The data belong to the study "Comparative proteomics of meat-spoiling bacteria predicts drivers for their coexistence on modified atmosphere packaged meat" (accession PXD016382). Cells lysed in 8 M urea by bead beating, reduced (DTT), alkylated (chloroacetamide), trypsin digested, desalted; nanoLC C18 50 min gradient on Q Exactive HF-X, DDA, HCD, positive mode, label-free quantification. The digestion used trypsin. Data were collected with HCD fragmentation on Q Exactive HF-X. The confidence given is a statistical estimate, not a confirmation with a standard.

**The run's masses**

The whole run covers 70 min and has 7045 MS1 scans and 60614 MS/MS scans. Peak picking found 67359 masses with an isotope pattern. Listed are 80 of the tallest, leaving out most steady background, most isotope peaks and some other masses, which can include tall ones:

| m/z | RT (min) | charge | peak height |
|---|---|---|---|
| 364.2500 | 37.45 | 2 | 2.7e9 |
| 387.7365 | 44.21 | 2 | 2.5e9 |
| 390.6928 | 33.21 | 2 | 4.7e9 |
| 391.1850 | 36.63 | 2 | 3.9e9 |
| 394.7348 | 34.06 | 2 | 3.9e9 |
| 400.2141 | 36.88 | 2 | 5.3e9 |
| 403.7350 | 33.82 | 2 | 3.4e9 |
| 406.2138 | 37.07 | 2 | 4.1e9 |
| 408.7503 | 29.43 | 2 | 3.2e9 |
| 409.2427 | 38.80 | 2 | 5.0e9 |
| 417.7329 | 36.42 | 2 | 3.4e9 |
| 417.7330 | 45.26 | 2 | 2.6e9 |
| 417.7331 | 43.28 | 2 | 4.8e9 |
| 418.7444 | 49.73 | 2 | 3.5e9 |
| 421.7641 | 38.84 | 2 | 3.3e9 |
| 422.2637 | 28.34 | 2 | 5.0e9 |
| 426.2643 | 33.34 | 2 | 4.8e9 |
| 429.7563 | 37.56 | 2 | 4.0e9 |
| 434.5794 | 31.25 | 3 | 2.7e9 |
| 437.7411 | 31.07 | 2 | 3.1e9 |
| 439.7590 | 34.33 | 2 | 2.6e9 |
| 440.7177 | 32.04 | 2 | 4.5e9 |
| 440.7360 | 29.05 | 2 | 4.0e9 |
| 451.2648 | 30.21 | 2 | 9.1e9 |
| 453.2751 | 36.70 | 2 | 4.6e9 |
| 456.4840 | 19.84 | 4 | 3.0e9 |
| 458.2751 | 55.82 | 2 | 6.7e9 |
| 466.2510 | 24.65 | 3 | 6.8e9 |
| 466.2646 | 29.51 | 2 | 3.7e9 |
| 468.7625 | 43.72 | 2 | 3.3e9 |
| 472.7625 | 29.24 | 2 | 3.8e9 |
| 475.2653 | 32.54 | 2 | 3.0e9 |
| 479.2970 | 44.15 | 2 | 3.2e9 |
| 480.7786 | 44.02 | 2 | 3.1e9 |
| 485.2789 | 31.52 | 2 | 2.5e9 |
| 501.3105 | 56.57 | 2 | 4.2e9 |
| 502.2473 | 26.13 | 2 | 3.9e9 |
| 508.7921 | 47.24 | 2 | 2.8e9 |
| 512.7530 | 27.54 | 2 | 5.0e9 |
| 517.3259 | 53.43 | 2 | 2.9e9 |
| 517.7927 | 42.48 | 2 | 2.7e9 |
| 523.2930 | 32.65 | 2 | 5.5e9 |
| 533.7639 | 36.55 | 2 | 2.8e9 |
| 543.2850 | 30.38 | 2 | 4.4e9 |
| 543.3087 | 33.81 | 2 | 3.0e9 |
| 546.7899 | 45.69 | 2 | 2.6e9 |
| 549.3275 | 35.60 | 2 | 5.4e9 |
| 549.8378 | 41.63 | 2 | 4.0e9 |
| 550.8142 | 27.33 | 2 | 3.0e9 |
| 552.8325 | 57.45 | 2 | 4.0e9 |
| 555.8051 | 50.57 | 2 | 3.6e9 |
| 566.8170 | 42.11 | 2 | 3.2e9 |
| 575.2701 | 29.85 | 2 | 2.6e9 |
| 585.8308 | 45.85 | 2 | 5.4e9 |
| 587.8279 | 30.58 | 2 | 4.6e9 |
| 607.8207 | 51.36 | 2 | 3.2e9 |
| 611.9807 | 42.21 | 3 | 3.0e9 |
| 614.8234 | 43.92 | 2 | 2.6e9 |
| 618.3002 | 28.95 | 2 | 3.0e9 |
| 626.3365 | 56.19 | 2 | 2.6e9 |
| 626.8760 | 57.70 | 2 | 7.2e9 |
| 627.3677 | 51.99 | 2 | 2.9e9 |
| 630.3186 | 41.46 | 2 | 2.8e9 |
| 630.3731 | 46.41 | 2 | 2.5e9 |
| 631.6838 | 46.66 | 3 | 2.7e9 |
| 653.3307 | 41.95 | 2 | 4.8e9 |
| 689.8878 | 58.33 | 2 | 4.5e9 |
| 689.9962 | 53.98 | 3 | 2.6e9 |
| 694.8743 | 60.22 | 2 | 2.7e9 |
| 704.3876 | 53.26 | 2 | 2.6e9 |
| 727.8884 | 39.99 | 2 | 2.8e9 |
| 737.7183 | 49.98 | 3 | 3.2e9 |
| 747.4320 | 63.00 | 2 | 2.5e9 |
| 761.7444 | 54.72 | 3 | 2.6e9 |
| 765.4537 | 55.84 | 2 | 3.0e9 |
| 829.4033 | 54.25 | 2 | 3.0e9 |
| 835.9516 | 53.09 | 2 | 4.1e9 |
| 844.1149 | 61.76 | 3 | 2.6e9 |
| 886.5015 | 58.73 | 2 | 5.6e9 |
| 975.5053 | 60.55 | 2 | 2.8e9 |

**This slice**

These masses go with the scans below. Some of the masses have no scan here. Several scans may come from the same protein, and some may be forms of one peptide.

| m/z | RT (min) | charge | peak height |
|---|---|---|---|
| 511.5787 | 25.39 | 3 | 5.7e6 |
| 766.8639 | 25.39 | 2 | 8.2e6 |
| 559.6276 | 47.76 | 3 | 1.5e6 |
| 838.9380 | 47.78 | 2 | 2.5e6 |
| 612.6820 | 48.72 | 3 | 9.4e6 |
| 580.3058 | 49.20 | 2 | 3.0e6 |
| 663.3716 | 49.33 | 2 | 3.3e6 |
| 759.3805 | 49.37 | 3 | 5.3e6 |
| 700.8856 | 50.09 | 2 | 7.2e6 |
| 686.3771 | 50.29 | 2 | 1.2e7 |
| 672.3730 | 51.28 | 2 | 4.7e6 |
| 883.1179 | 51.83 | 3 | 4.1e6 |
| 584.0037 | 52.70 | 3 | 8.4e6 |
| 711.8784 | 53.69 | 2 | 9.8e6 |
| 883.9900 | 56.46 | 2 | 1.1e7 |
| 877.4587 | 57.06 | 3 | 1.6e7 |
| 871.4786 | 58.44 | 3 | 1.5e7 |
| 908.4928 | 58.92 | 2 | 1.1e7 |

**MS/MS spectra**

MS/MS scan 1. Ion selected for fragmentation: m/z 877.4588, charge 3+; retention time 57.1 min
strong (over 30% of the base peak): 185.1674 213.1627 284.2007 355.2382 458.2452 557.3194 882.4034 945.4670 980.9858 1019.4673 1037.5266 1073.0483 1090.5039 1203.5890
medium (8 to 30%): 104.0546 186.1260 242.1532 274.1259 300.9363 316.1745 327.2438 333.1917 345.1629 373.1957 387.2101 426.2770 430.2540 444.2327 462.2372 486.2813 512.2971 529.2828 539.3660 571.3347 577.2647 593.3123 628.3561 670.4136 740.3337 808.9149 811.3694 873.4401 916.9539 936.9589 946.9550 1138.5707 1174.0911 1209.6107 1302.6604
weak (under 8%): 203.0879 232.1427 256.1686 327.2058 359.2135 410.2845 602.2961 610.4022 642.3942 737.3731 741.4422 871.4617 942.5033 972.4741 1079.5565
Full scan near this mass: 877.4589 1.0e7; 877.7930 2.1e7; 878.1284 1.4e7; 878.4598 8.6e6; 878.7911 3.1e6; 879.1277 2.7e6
Identified fragments:
ion	m/z
y2	232.1427
y3	333.1917
y4	462.2372
y5	577.2647
y6	740.3337
y7	811.3694
y8	882.4034
y9	1019.4673
y10	1090.5039
y11	1203.5890
y11(2+)	602.2961
y12	1302.6604
y15(2+)	808.9149
y16(2+)	873.4401
y17(2+)	916.9539
y18(2+)	945.4670
y19(2+)	980.9858
y20(2+)	1037.5266
y21(2+)	1073.0483
y22(2+)	1138.5707
y23(2+)	1174.0911
y24(2+)	1209.6107
b2	213.1627
b3	284.2007
b4	355.2382
b5	486.2813
b6	557.3194
b8	741.4422
y18-NH3(2+)	936.9589
y19-NH3(2+)	972.4741
a2	185.1674
a4	327.2438
precursor-H2O(3+)	871.4617
int AM	203.0879
int VAA	242.1532
int ALA	256.1686
int AAM	274.1259
int MAL	316.1745
int AAMA	345.1629
int VAAM	373.1957
int AMAL	387.2101
immonium M	104.0546
Suggested sequence: IVAAMALAGSENSLVLAHAAYDETGR
Posterior probability: 99%
Could also be: none close
Protein: Aldehyde-alcohol dehydrogenase (adhE, A0A9Q3SXY5)

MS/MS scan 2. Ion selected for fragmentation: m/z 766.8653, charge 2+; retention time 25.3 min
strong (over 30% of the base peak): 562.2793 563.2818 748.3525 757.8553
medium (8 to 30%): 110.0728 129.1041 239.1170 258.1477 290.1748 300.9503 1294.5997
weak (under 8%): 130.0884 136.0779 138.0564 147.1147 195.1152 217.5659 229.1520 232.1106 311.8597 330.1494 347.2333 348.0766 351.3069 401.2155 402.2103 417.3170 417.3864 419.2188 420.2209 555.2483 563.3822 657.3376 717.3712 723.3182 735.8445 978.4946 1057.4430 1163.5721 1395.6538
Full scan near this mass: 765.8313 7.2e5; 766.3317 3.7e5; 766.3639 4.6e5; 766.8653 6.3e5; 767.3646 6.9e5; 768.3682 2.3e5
Identified fragments:
ion	m/z
y1	147.1147
y3	347.2333
y9	978.4946
y11	1163.5721
y12	1294.5997
y13	1395.6538
b2	239.1170
b5	555.2483
b10	1057.4430
y1-H2O	129.1041
y1-NH3	130.0884
precursor-H2O(2+)	757.8553
immonium H	110.0728
Suggested sequence: HTMGQTQSGEESLK
Posterior probability: 90%
Could also be: none close
Protein: ATP-binding protein (KIJ12_01820, A0A9Q3XSH8)

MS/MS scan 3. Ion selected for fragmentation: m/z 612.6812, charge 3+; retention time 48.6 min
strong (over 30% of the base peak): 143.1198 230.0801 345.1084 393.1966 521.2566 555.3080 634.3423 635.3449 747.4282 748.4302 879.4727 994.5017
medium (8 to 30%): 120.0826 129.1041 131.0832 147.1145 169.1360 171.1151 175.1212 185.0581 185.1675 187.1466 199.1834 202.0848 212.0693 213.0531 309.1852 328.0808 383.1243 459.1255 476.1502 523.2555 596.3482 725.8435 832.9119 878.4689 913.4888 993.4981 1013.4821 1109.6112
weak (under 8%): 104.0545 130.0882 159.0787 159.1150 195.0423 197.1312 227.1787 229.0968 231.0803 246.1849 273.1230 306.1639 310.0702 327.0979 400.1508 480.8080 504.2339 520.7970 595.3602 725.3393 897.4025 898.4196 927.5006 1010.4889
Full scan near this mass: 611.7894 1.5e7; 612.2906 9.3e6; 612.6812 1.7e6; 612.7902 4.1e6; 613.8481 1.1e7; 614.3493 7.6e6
Identified fragments:
ion	m/z
y1	147.1145
y2	246.1849
y8	913.4888
y10	1109.6112
y10(2+)	555.3080
b2	159.0787
b3	273.1230
y1-H2O	129.1041
y1-NH3	130.0882
a2	131.0832
Suggested sequence: SANNLLIPVTQSVHDVK via the M+1 peak
Posterior probability: 80%
Could also be: none close
Protein: ATP-binding protein (KIJ12_01820, A0A9Q3XSH8), if the peptide is right

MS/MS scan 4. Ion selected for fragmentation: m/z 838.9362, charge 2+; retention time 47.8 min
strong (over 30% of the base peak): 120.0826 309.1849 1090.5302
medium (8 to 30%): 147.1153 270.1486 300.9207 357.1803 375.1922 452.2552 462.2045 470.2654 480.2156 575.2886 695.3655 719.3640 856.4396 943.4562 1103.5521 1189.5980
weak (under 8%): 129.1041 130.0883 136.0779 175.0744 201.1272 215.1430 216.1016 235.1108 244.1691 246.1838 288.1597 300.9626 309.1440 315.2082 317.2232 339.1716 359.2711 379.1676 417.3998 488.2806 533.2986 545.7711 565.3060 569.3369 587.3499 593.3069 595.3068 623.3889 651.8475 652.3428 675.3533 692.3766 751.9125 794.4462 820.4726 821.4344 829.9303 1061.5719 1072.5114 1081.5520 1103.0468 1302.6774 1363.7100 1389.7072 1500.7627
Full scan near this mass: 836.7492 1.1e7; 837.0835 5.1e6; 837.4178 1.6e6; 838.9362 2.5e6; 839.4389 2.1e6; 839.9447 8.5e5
Identified fragments:
ion	m/z
y1	147.1153
y3	317.2232
y5	533.2986
y7	719.3640
y8	856.4396
y9	943.4562
y10	1090.5302
y10(2+)	545.7711
y11	1189.5980
y11(2+)	595.3068
y12	1302.6774
y12(2+)	651.8475
y13	1389.7072
y13(2+)	695.3655
y14(2+)	751.9125
b2	175.0744
b3	288.1597
b4	375.1922
b5	488.2806
b6	587.3499
y1-H2O	129.1041
y1-NH3	130.0883
y10-H2O	1072.5114
b3-H2O	270.1486
b4-H2O	357.1803
b5-H2O	470.2654
b6-H2O	569.3369
precursor-H2O(2+)	829.9303
int SL	201.1272
int FS	235.1108
immonium F	120.0826
Suggested sequence: SSLSLVFSHGESEGLK
Posterior probability: 99%
Could also be: none close
Protein: ATP-binding protein (KIJ12_01820, A0A9Q3XSH8)

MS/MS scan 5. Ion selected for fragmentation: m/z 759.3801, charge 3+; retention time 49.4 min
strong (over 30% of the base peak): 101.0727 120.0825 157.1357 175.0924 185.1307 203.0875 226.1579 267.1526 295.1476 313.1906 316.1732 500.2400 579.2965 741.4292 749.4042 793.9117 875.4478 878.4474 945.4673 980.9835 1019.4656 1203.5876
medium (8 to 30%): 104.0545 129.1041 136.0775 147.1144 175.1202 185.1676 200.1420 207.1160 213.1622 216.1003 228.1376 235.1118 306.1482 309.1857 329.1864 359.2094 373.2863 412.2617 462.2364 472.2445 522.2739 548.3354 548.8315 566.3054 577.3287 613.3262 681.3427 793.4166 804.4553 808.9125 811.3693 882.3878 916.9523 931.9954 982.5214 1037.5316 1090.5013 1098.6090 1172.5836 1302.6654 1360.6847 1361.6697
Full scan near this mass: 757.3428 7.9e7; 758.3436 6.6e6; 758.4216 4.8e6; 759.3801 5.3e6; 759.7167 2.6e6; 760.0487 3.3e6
Against scan 1, the neutral mass is about 354.24 Da lighter. Recurring here: scan 1's y10, y11, y12, y15(2+), y17(2+), y18(2+), y19(2+) and y20(2+). Moved by the same mass: scan 1's b6 to 203.0875 (b2 here).
Identified fragments:
ion	m/z
y1	175.1202
y4	462.2364
y7	811.3693
y9	1019.4656
y10	1090.5013
y11	1203.5876
y12	1302.6654
y15(2+)	808.9125
y17(2+)	916.9523
y18(2+)	945.4673
y19(2+)	980.9835
y20(2+)	1037.5316
b2	203.0875
b3	316.1732
a2	175.0924
int AGS	216.1003
int AAY	306.1482
int ALAG	313.1906
int LAGS	329.1864
immonium M	104.0545
immonium Y	136.0775
Suggested sequence: MALAGSENSLVLAHAAYDETGR
Posterior probability: 99%
Could also be: none close
Protein: Aldehyde-alcohol dehydrogenase (adhE, A0A9Q3SXY5)

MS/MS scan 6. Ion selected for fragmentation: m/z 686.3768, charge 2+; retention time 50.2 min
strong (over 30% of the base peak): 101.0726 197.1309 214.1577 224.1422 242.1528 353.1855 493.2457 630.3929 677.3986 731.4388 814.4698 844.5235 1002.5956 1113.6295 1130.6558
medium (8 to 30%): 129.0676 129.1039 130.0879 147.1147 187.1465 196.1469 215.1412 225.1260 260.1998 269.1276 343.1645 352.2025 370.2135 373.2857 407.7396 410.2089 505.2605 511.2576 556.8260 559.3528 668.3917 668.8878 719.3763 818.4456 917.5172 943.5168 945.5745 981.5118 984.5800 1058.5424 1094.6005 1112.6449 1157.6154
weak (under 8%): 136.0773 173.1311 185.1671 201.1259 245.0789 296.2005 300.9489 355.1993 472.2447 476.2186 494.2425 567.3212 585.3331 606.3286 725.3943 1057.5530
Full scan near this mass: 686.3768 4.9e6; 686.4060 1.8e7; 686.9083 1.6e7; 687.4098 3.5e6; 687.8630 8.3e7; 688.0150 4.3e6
Identified fragments:
ion	m/z
y4	505.2605
y7	814.4698
y7(2+)	407.7396
y8	943.5168
y9	1058.5424
y10	1157.6154
b2	215.1412
b2-H2O	197.1309
b3-H2O	296.2005
a2	187.1465
immonium Q	101.0726
Suggested sequence: ITVDEPLVAMQR
Posterior probability: 90%
Could also be: none close
Protein: ATP-binding protein (KIJ12_01820, A0A9Q3XSH8)
Likely also present: QLQGTITAGELLK/2 at m/z 686.41, with y1 147.1147, b2 242.1528, y2 260.1998, b3 370.2135, y3 373.2857, y5 559.3528, y6 630.3929, y7 731.4388, y8 844.5235, y9 945.5745, y10 1002.5956, y11 1130.6558

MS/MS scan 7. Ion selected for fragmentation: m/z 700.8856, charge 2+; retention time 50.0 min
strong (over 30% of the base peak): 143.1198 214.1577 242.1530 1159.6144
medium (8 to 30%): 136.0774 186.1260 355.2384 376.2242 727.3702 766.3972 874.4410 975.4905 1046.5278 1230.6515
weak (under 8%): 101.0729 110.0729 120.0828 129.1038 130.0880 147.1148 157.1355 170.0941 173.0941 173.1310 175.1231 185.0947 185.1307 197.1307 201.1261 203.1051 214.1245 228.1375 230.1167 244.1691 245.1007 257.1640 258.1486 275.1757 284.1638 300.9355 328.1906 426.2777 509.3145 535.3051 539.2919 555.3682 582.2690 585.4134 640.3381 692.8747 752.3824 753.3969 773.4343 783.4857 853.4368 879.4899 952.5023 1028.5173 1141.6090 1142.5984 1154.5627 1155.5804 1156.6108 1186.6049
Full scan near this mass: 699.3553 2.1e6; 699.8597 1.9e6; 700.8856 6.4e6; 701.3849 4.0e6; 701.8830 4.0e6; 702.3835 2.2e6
Identified fragments:
ion	m/z
y1	147.1148
y2	275.1757
y3	376.2242
y4	539.2919
y5	640.3381
y6	727.3702
y7	874.4410
y8	975.4905
y9	1046.5278
y10	1159.6144
y11	1230.6515
b2	242.1530
b3	355.2384
b4	426.2777
y1-H2O	129.1038
y1-NH3	130.0880
y2-H2O	257.1640
y2-NH3	258.1486
y9-H2O	1028.5173
y10-H2O	1141.6090
b5-H2O	509.3145
a1	143.1198
a2	214.1577
int AL-CO	157.1355
int AT	173.0941
int AL	185.1307
int TQ	230.1167
immonium Q	101.0729
immonium F	120.0828
immonium Y	136.0774
Suggested sequence: (cam)-IALATFSTYTQK
Posterior probability: 80%
Could also be: none close
Protein: Aldehyde-alcohol dehydrogenase (adhE, A0A9Q3SXY5), if the peptide is right

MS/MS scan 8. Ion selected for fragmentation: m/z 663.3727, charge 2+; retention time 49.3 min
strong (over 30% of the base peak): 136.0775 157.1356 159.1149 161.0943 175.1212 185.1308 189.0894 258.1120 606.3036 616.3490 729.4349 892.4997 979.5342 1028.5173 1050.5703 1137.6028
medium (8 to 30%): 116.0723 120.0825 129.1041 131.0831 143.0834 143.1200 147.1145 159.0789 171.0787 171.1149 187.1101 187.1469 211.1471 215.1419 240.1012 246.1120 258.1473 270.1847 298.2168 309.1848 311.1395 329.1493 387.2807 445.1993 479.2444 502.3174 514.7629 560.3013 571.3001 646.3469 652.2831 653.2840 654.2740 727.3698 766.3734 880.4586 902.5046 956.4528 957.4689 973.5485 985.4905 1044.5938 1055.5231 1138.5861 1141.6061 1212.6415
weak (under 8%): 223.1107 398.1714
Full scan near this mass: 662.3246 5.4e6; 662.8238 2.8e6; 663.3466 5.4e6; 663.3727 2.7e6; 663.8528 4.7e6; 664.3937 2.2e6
Identified fragments:
ion	m/z
y1	147.1145
y6	727.3698
y8	957.4689
y8(2+)	479.2444
y9	1028.5173
y9(2+)	514.7629
y10	1141.6061
y10(2+)	571.3001
y11	1212.6415
b2	185.1308
b3	298.2168
y1-H2O	129.1041
y2-NH3	258.1473
a2	157.1356
immonium F	120.0825
immonium Y	136.0775
Suggested sequence: IALAT(-h2o)FSTYTQK
Posterior probability: 85%
Could also be: none close
Protein: Aldehyde-alcohol dehydrogenase (adhE, A0A9Q3SXY5)

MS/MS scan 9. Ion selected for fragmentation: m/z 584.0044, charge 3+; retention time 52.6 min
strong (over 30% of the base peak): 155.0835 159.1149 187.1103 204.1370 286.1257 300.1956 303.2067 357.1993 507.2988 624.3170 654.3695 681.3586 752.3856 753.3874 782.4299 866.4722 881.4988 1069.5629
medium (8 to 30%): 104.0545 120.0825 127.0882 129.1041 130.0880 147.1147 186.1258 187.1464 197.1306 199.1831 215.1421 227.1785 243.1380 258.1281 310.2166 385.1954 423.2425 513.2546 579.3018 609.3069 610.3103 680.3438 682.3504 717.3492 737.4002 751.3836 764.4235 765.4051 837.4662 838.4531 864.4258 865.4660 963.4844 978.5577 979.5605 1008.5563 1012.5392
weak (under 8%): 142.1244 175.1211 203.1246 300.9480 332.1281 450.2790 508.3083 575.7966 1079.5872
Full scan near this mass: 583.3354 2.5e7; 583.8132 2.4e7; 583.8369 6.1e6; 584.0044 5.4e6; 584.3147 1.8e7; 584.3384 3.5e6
Identified fragments:
ion	m/z
y1	147.1147
y5	624.3170
y6	737.4002
y7	838.4531
y9	1008.5563
y10	1079.5872
b2	215.1421
y1-H2O	129.1041
y1-NH3	130.0880
b2-H2O	197.1306
b3-H2O	310.2166
a2	187.1464
Suggested sequence: ITILETAGLTLPQHDK
Posterior probability: 90%
Could also be: none close
Protein: ATP-binding protein (KIJ12_01820, A0A9Q3XSH8)

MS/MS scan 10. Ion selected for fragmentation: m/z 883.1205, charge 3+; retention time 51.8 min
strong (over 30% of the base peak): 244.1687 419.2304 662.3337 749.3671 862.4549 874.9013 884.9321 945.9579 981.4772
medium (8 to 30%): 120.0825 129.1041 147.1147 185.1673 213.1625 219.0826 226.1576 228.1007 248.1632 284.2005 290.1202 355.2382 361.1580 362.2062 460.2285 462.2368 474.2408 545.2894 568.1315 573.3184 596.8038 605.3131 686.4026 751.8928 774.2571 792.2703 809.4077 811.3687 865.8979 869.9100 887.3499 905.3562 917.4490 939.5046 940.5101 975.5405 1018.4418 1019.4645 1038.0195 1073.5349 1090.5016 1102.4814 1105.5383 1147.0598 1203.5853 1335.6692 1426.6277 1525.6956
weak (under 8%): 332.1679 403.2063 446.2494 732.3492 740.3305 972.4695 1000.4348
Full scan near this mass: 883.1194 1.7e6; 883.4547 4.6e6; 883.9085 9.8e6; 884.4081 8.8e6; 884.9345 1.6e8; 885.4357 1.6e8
Compared with scan 1, this peptide measures about 16.99 Da heavier. Recurring here: that scan's b3, b4, y4, y6, y7, y9, y10 and y11. Shifted by that mass, divided by the ion's charge: that scan's y22(2+) to 1147.0598.
Identified fragments:
ion	m/z
y4	462.2368
y6	740.3305
y7	811.3687
y9	1019.4645
y10	1090.5016
y11	1203.5853
y14(2+)	751.8928
y15(2+)	809.4077
y17(2+)	917.4490
y18(2+)	945.9579
y19(2+)	981.4772
y20(2+)	1038.0195
y21(2+)	1073.5349
y22(2+)	1147.0598
b2	213.1625
b3	284.2005
b4	355.2382
b6	573.3184
b7	686.4026
y19-H2O(2+)	972.4695
a2	185.1673
int AAM(ox)	290.1202
int M(ox)AL	332.1679
int AAM(ox)A	361.1580
int AM(ox)AL	403.2063
Suggested sequence: IVAAM(ox)ALAGSEN(deam)SLVLAHAAYDETGR
Posterior probability: 98%
Could also be: none close
Protein: Aldehyde-alcohol dehydrogenase (adhE, A0A9Q3SXY5)

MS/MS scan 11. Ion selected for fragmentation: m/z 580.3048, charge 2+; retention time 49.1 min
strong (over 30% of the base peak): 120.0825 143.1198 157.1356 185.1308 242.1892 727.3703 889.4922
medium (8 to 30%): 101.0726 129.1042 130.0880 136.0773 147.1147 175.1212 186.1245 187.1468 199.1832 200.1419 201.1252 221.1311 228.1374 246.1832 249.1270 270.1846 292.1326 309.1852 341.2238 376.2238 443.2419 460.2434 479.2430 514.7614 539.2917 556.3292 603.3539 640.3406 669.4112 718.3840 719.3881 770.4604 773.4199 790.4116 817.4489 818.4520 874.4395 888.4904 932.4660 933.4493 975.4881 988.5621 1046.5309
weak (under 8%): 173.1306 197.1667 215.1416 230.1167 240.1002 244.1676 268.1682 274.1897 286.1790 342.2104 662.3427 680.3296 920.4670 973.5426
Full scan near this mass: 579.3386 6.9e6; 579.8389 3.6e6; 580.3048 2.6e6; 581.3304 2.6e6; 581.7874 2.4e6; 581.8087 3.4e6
Relative to scan 8, the neutral mass is about 166.14 Da lighter. The peaks in common include that scan's b2, y1 and y6. Moved by the same mass: scan 8's y10 to 975.4881 (y8 here).
Identified fragments:
ion	m/z
y1	147.1147
y3	376.2238
y4	539.2917
y5	640.3406
y6	727.3703
y7	874.4395
y8	975.4881
y9	1046.5309
b2	185.1308
b3	286.1790
y1-H2O	129.1042
y1-NH3	130.0880
y8-H2O(2+)	479.2430
y9-H2O(2+)	514.7614
b3-H2O	268.1682
a2	157.1356
immonium Q	101.0726
immonium F	120.0825
immonium Y	136.0773
Suggested sequence: LATFSTYTQK
Posterior probability: 90%
Could also be: none close
Protein: Aldehyde-alcohol dehydrogenase (adhE, A0A9Q3SXY5)

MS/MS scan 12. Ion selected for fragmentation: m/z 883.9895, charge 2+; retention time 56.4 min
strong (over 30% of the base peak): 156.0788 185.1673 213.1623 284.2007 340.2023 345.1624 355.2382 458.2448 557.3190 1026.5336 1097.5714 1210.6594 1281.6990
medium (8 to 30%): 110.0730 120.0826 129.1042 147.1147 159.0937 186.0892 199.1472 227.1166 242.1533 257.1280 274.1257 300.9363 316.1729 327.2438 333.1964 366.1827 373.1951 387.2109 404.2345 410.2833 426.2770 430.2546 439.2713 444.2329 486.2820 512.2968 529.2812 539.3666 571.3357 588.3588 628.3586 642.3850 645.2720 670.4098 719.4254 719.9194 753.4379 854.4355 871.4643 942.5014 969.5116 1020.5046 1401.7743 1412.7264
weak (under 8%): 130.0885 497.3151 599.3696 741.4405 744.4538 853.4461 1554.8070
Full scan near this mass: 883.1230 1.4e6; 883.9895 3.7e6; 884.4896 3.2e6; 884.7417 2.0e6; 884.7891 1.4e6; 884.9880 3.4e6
Compared with scan 1, the neutral mass is about 863.39 Da lighter. The peaks in common include scan 1's b2, b3, b4, b5, b6 and b8. Shifted by that mass: that scan's y9 to 156.0788 (y1 here), y10 to 227.1166 (y2 here), y11 to 340.2023 (y3 here), y12 to 439.2713 (y4 here).
Identified fragments:
ion	m/z
y1	156.0788
y2	227.1166
y3	340.2023
y4	439.2713
y7	753.4379
y9	969.5116
y10	1026.5336
y11	1097.5714
y12	1210.6594
y13	1281.6990
y14	1412.7264
y16	1554.8070
b2	213.1623
b3	284.2007
b4	355.2382
b5	486.2820
b6	557.3190
b7	670.4098
b8	741.4405
a2	185.1673
a4	327.2438
int VAA	242.1533
int AAM	274.1257
int MAL	316.1729
int AAMA	345.1624
int VAAM	373.1951
int AMAL	387.2109
immonium H	110.0730
Suggested sequence: IVAAMALAGSENSLVLAH
Posterior probability: 99%
Could also be: none close
Protein: Aldehyde-alcohol dehydrogenase (adhE, A0A9Q3SXY5)

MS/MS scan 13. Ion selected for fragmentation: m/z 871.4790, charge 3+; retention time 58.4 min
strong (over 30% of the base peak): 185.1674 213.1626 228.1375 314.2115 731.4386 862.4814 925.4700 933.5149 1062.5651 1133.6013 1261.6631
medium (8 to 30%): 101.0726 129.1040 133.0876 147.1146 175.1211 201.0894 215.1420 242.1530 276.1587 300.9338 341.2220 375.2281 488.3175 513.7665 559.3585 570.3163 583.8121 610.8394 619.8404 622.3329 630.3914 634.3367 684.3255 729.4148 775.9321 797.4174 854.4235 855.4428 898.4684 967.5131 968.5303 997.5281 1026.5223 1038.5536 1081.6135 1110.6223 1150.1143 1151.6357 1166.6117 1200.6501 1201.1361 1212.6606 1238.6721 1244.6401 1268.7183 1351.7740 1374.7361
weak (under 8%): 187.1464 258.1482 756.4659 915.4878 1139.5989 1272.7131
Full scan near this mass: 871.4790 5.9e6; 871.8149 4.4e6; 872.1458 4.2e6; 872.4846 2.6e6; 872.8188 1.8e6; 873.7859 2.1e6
Identified fragments:
ion	m/z
y1	147.1146
y2	276.1587
y3	375.2281
y4	488.3175
y5	559.3585
y6	630.3914
y7	731.4386
y8	862.4814
y9	933.5149
y10	1062.5651
y11	1133.6013
y12	1261.6631
y13	1374.7361
y21(2+)	1150.1143
y22(2+)	1200.6501
b2	213.1626
b3	314.2115
b9	997.5281
b10	1110.6223
b11	1238.6721
b11(2+)	619.8404
b12	1351.7740
b14(2+)	775.9321
y1-H2O	129.1040
y2-H2O	258.1482
y12-NH3	1244.6401
y12-H2O(2+)	622.3329
b11-H2O(2+)	610.8394
a2	185.1674
int LT-CO	187.1464
int AE	201.0894
int LT	215.1420
int LQ	242.1530
int PEEKAE	684.3255
immonium Q	101.0726
Suggested sequence: VLTPEEKAELQIQAEAMTAALVEK
Posterior probability: 99%
Could also be: none close
Protein: Aldehyde-alcohol dehydrogenase (adhE, A0A9Q3SXY5)

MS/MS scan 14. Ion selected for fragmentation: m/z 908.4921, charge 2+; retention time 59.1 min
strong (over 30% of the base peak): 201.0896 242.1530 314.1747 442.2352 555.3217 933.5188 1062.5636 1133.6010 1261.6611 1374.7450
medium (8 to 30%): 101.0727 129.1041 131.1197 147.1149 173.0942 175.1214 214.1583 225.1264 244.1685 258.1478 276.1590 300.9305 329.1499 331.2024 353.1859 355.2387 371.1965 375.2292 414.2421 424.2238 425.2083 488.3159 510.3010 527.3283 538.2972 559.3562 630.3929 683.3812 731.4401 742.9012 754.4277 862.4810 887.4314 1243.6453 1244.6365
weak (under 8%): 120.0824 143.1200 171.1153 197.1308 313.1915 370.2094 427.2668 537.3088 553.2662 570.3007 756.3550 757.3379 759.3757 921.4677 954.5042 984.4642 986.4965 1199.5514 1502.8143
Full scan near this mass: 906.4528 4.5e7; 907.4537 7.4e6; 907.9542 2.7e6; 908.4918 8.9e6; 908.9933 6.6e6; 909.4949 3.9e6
Compared with scan 13, the neutral mass is about 796.45 Da lighter. Shared peaks include scan 13's y6, y7, y8, y9, y10, y11, y12 and y13. Moved by the same mass: scan 13's b9 to 201.0896 (b2 here), b10 to 314.1747 (b3 here), b11 to 442.2352 (b4 here), b12 to 555.3217 (b5 here).
Identified fragments:
ion	m/z
y1	147.1149
y2	276.1590
y3	375.2292
y4	488.3159
y5	559.3562
y6	630.3929
y7	731.4401
y8	862.4810
y9	933.5188
y10	1062.5636
y11	1133.6010
y12	1261.6611
y13	1374.7450
y14	1502.8143
b2	201.0896
b3	314.1747
b4	442.2352
b5	555.3217
b6	683.3812
b9	954.5042
y1-H2O	129.1041
y2-H2O	258.1478
y12-H2O	1243.6453
y12-NH3	1244.6365
y14-H2O(2+)	742.9012
b4-H2O	424.2238
b4-NH3	425.2083
b5-H2O	537.3088
b5-NH3	538.2972
a2	173.0942
a4	414.2421
a5	527.3283
int LQ-CO	214.1583
int LQ	242.1530
int IQA	313.1915
int QAE	329.1499
int ELQ-H2O	353.1859
int LQI	355.2387
int ELQ	371.1965
immonium Q	101.0727
Suggested sequence: AELQIQAEAMTAALVEK
Posterior probability: 99%
Could also be: none close
Protein: Aldehyde-alcohol dehydrogenase (adhE, A0A9Q3SXY5)

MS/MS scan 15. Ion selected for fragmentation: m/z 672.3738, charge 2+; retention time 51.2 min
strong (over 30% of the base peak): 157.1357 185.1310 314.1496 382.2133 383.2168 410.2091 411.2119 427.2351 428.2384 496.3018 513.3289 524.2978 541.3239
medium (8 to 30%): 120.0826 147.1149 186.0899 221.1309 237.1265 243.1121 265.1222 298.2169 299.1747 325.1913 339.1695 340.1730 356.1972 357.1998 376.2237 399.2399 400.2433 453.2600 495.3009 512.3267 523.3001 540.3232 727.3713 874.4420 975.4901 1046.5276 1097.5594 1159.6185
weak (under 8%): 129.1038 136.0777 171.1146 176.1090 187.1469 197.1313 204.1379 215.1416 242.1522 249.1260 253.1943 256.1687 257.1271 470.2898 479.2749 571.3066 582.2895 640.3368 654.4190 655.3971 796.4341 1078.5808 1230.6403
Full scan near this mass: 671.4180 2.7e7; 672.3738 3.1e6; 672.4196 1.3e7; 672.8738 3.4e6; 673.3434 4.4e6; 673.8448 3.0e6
Against scan 8, this peptide measures about 18.00 Da heavier. Recurring here: scan 8's b2, b3, y1 and y6. Shifted by that mass: scan 8's y8 to 975.4901, y9 to 1046.5276, y10 to 1159.6185.
Identified fragments:
ion	m/z
y1	147.1149
y3	376.2237
y5	640.3368
y6	727.3713
y7	874.4420
y8	975.4901
y9	1046.5276
y10	1159.6185
b2	185.1310
b3	298.2169
y1-H2O	129.1038
y10-H2O(2+)	571.3066
a2	157.1357
int ALA	256.1687
immonium F	120.0826
immonium Y	136.0777
Suggested sequence: IALATFSTYTQK
Posterior probability: 99%
Could also be: none close
Protein: Aldehyde-alcohol dehydrogenase (adhE, A0A9Q3SXY5)

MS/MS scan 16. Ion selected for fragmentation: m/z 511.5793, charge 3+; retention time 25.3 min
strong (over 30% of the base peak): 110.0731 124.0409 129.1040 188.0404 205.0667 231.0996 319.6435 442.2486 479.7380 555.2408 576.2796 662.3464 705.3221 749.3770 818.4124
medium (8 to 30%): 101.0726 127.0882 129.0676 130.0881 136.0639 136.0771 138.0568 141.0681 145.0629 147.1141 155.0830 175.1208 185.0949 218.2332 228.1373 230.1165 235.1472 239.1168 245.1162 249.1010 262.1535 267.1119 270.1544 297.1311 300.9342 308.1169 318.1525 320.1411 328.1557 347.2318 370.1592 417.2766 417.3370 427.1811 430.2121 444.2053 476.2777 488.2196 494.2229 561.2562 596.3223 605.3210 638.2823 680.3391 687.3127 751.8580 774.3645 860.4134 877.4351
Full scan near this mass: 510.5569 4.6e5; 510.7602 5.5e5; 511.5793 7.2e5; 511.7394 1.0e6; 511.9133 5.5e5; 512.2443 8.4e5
The same neutral mass as scan 2, in a different charge state and at about the same time. Recurring here: scan 2's b2, b5, y1 and y3.
Identified fragments:
ion	m/z
y1	147.1141
y3	347.2318
y4	476.2777
y5	605.3210
y6	662.3464
y7	749.3770
y8	877.4351
b2	239.1168
b3	370.1592
b4	427.1811
b5	555.2408
y1-H2O	129.1040
y1-NH3	130.0881
y8-NH3	860.4134
y8-H2O(2+)	430.2121
b6-H2O	638.2823
b6-H2O(2+)	319.6435
immonium Q	101.0726
immonium H	110.0731
Suggested sequence: HTMGQTQSGEESLK
Posterior probability: 99%
Could also be: none close
Protein: ATP-binding protein (KIJ12_01820, A0A9Q3XSH8)

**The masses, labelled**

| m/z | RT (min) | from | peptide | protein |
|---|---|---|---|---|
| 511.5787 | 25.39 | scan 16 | HTMGQTQSGEESLK | ATP-binding protein (A0A9Q3XSH8) |
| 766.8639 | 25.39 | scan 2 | HTMGQTQSGEESLK | ATP-binding protein (A0A9Q3XSH8) |
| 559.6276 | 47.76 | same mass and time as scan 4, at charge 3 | SSLSLVFSHGESEGLK | ATP-binding protein (A0A9Q3XSH8) |
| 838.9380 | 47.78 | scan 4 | SSLSLVFSHGESEGLK | ATP-binding protein (A0A9Q3XSH8) |
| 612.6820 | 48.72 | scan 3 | SANNLLIPVTQSVHDVK via the M+1 peak (uncertain) | ATP-binding protein (A0A9Q3XSH8), if the peptide is right |
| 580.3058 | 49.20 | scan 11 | LATFSTYTQK | adhE |
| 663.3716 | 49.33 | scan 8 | IALAT(-h2o)FSTYTQK | adhE |
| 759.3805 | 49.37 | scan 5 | MALAGSENSLVLAHAAYDETGR | adhE |
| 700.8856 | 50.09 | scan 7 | (cam)-IALATFSTYTQK (uncertain) | adhE, if the peptide is right |
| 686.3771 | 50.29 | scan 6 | ITVDEPLVAMQR | ATP-binding protein (A0A9Q3XSH8) |
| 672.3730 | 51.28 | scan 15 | IALATFSTYTQK | adhE |
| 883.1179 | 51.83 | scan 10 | IVAAM(ox)ALAGSEN(deam)SLVLAHAAYDETGR | adhE |
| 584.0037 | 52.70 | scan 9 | ITILETAGLTLPQHDK | ATP-binding protein (A0A9Q3XSH8) |
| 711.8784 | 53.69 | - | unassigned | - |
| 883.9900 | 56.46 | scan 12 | IVAAMALAGSENSLVLAH | adhE |
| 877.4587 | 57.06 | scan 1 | IVAAMALAGSENSLVLAHAAYDETGR | adhE |
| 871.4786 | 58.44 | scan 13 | VLTPEEKAELQIQAEAMTAALVEK | adhE |
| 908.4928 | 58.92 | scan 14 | AELQIQAEAMTAALVEK | adhE |

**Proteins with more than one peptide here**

- Scans 1, 5, 8, 10, 11, 12, 13, 14 and 15: 7 peptides of Aldehyde-alcohol dehydrogenase (adhE, A0A9Q3SXY5). These scans cover residues 13-36, 39-50 and 55-80 of its 900 residues. Scan 7 may belong here too.
- Scans 2, 4, 6, 9 and 16: 4 peptides of ATP-binding protein (KIJ12_01820, A0A9Q3XSH8). These scans cover residues 557-570, 641-656, 661-676 and 811-822 of its 840 residues. Scan 3 may belong here too.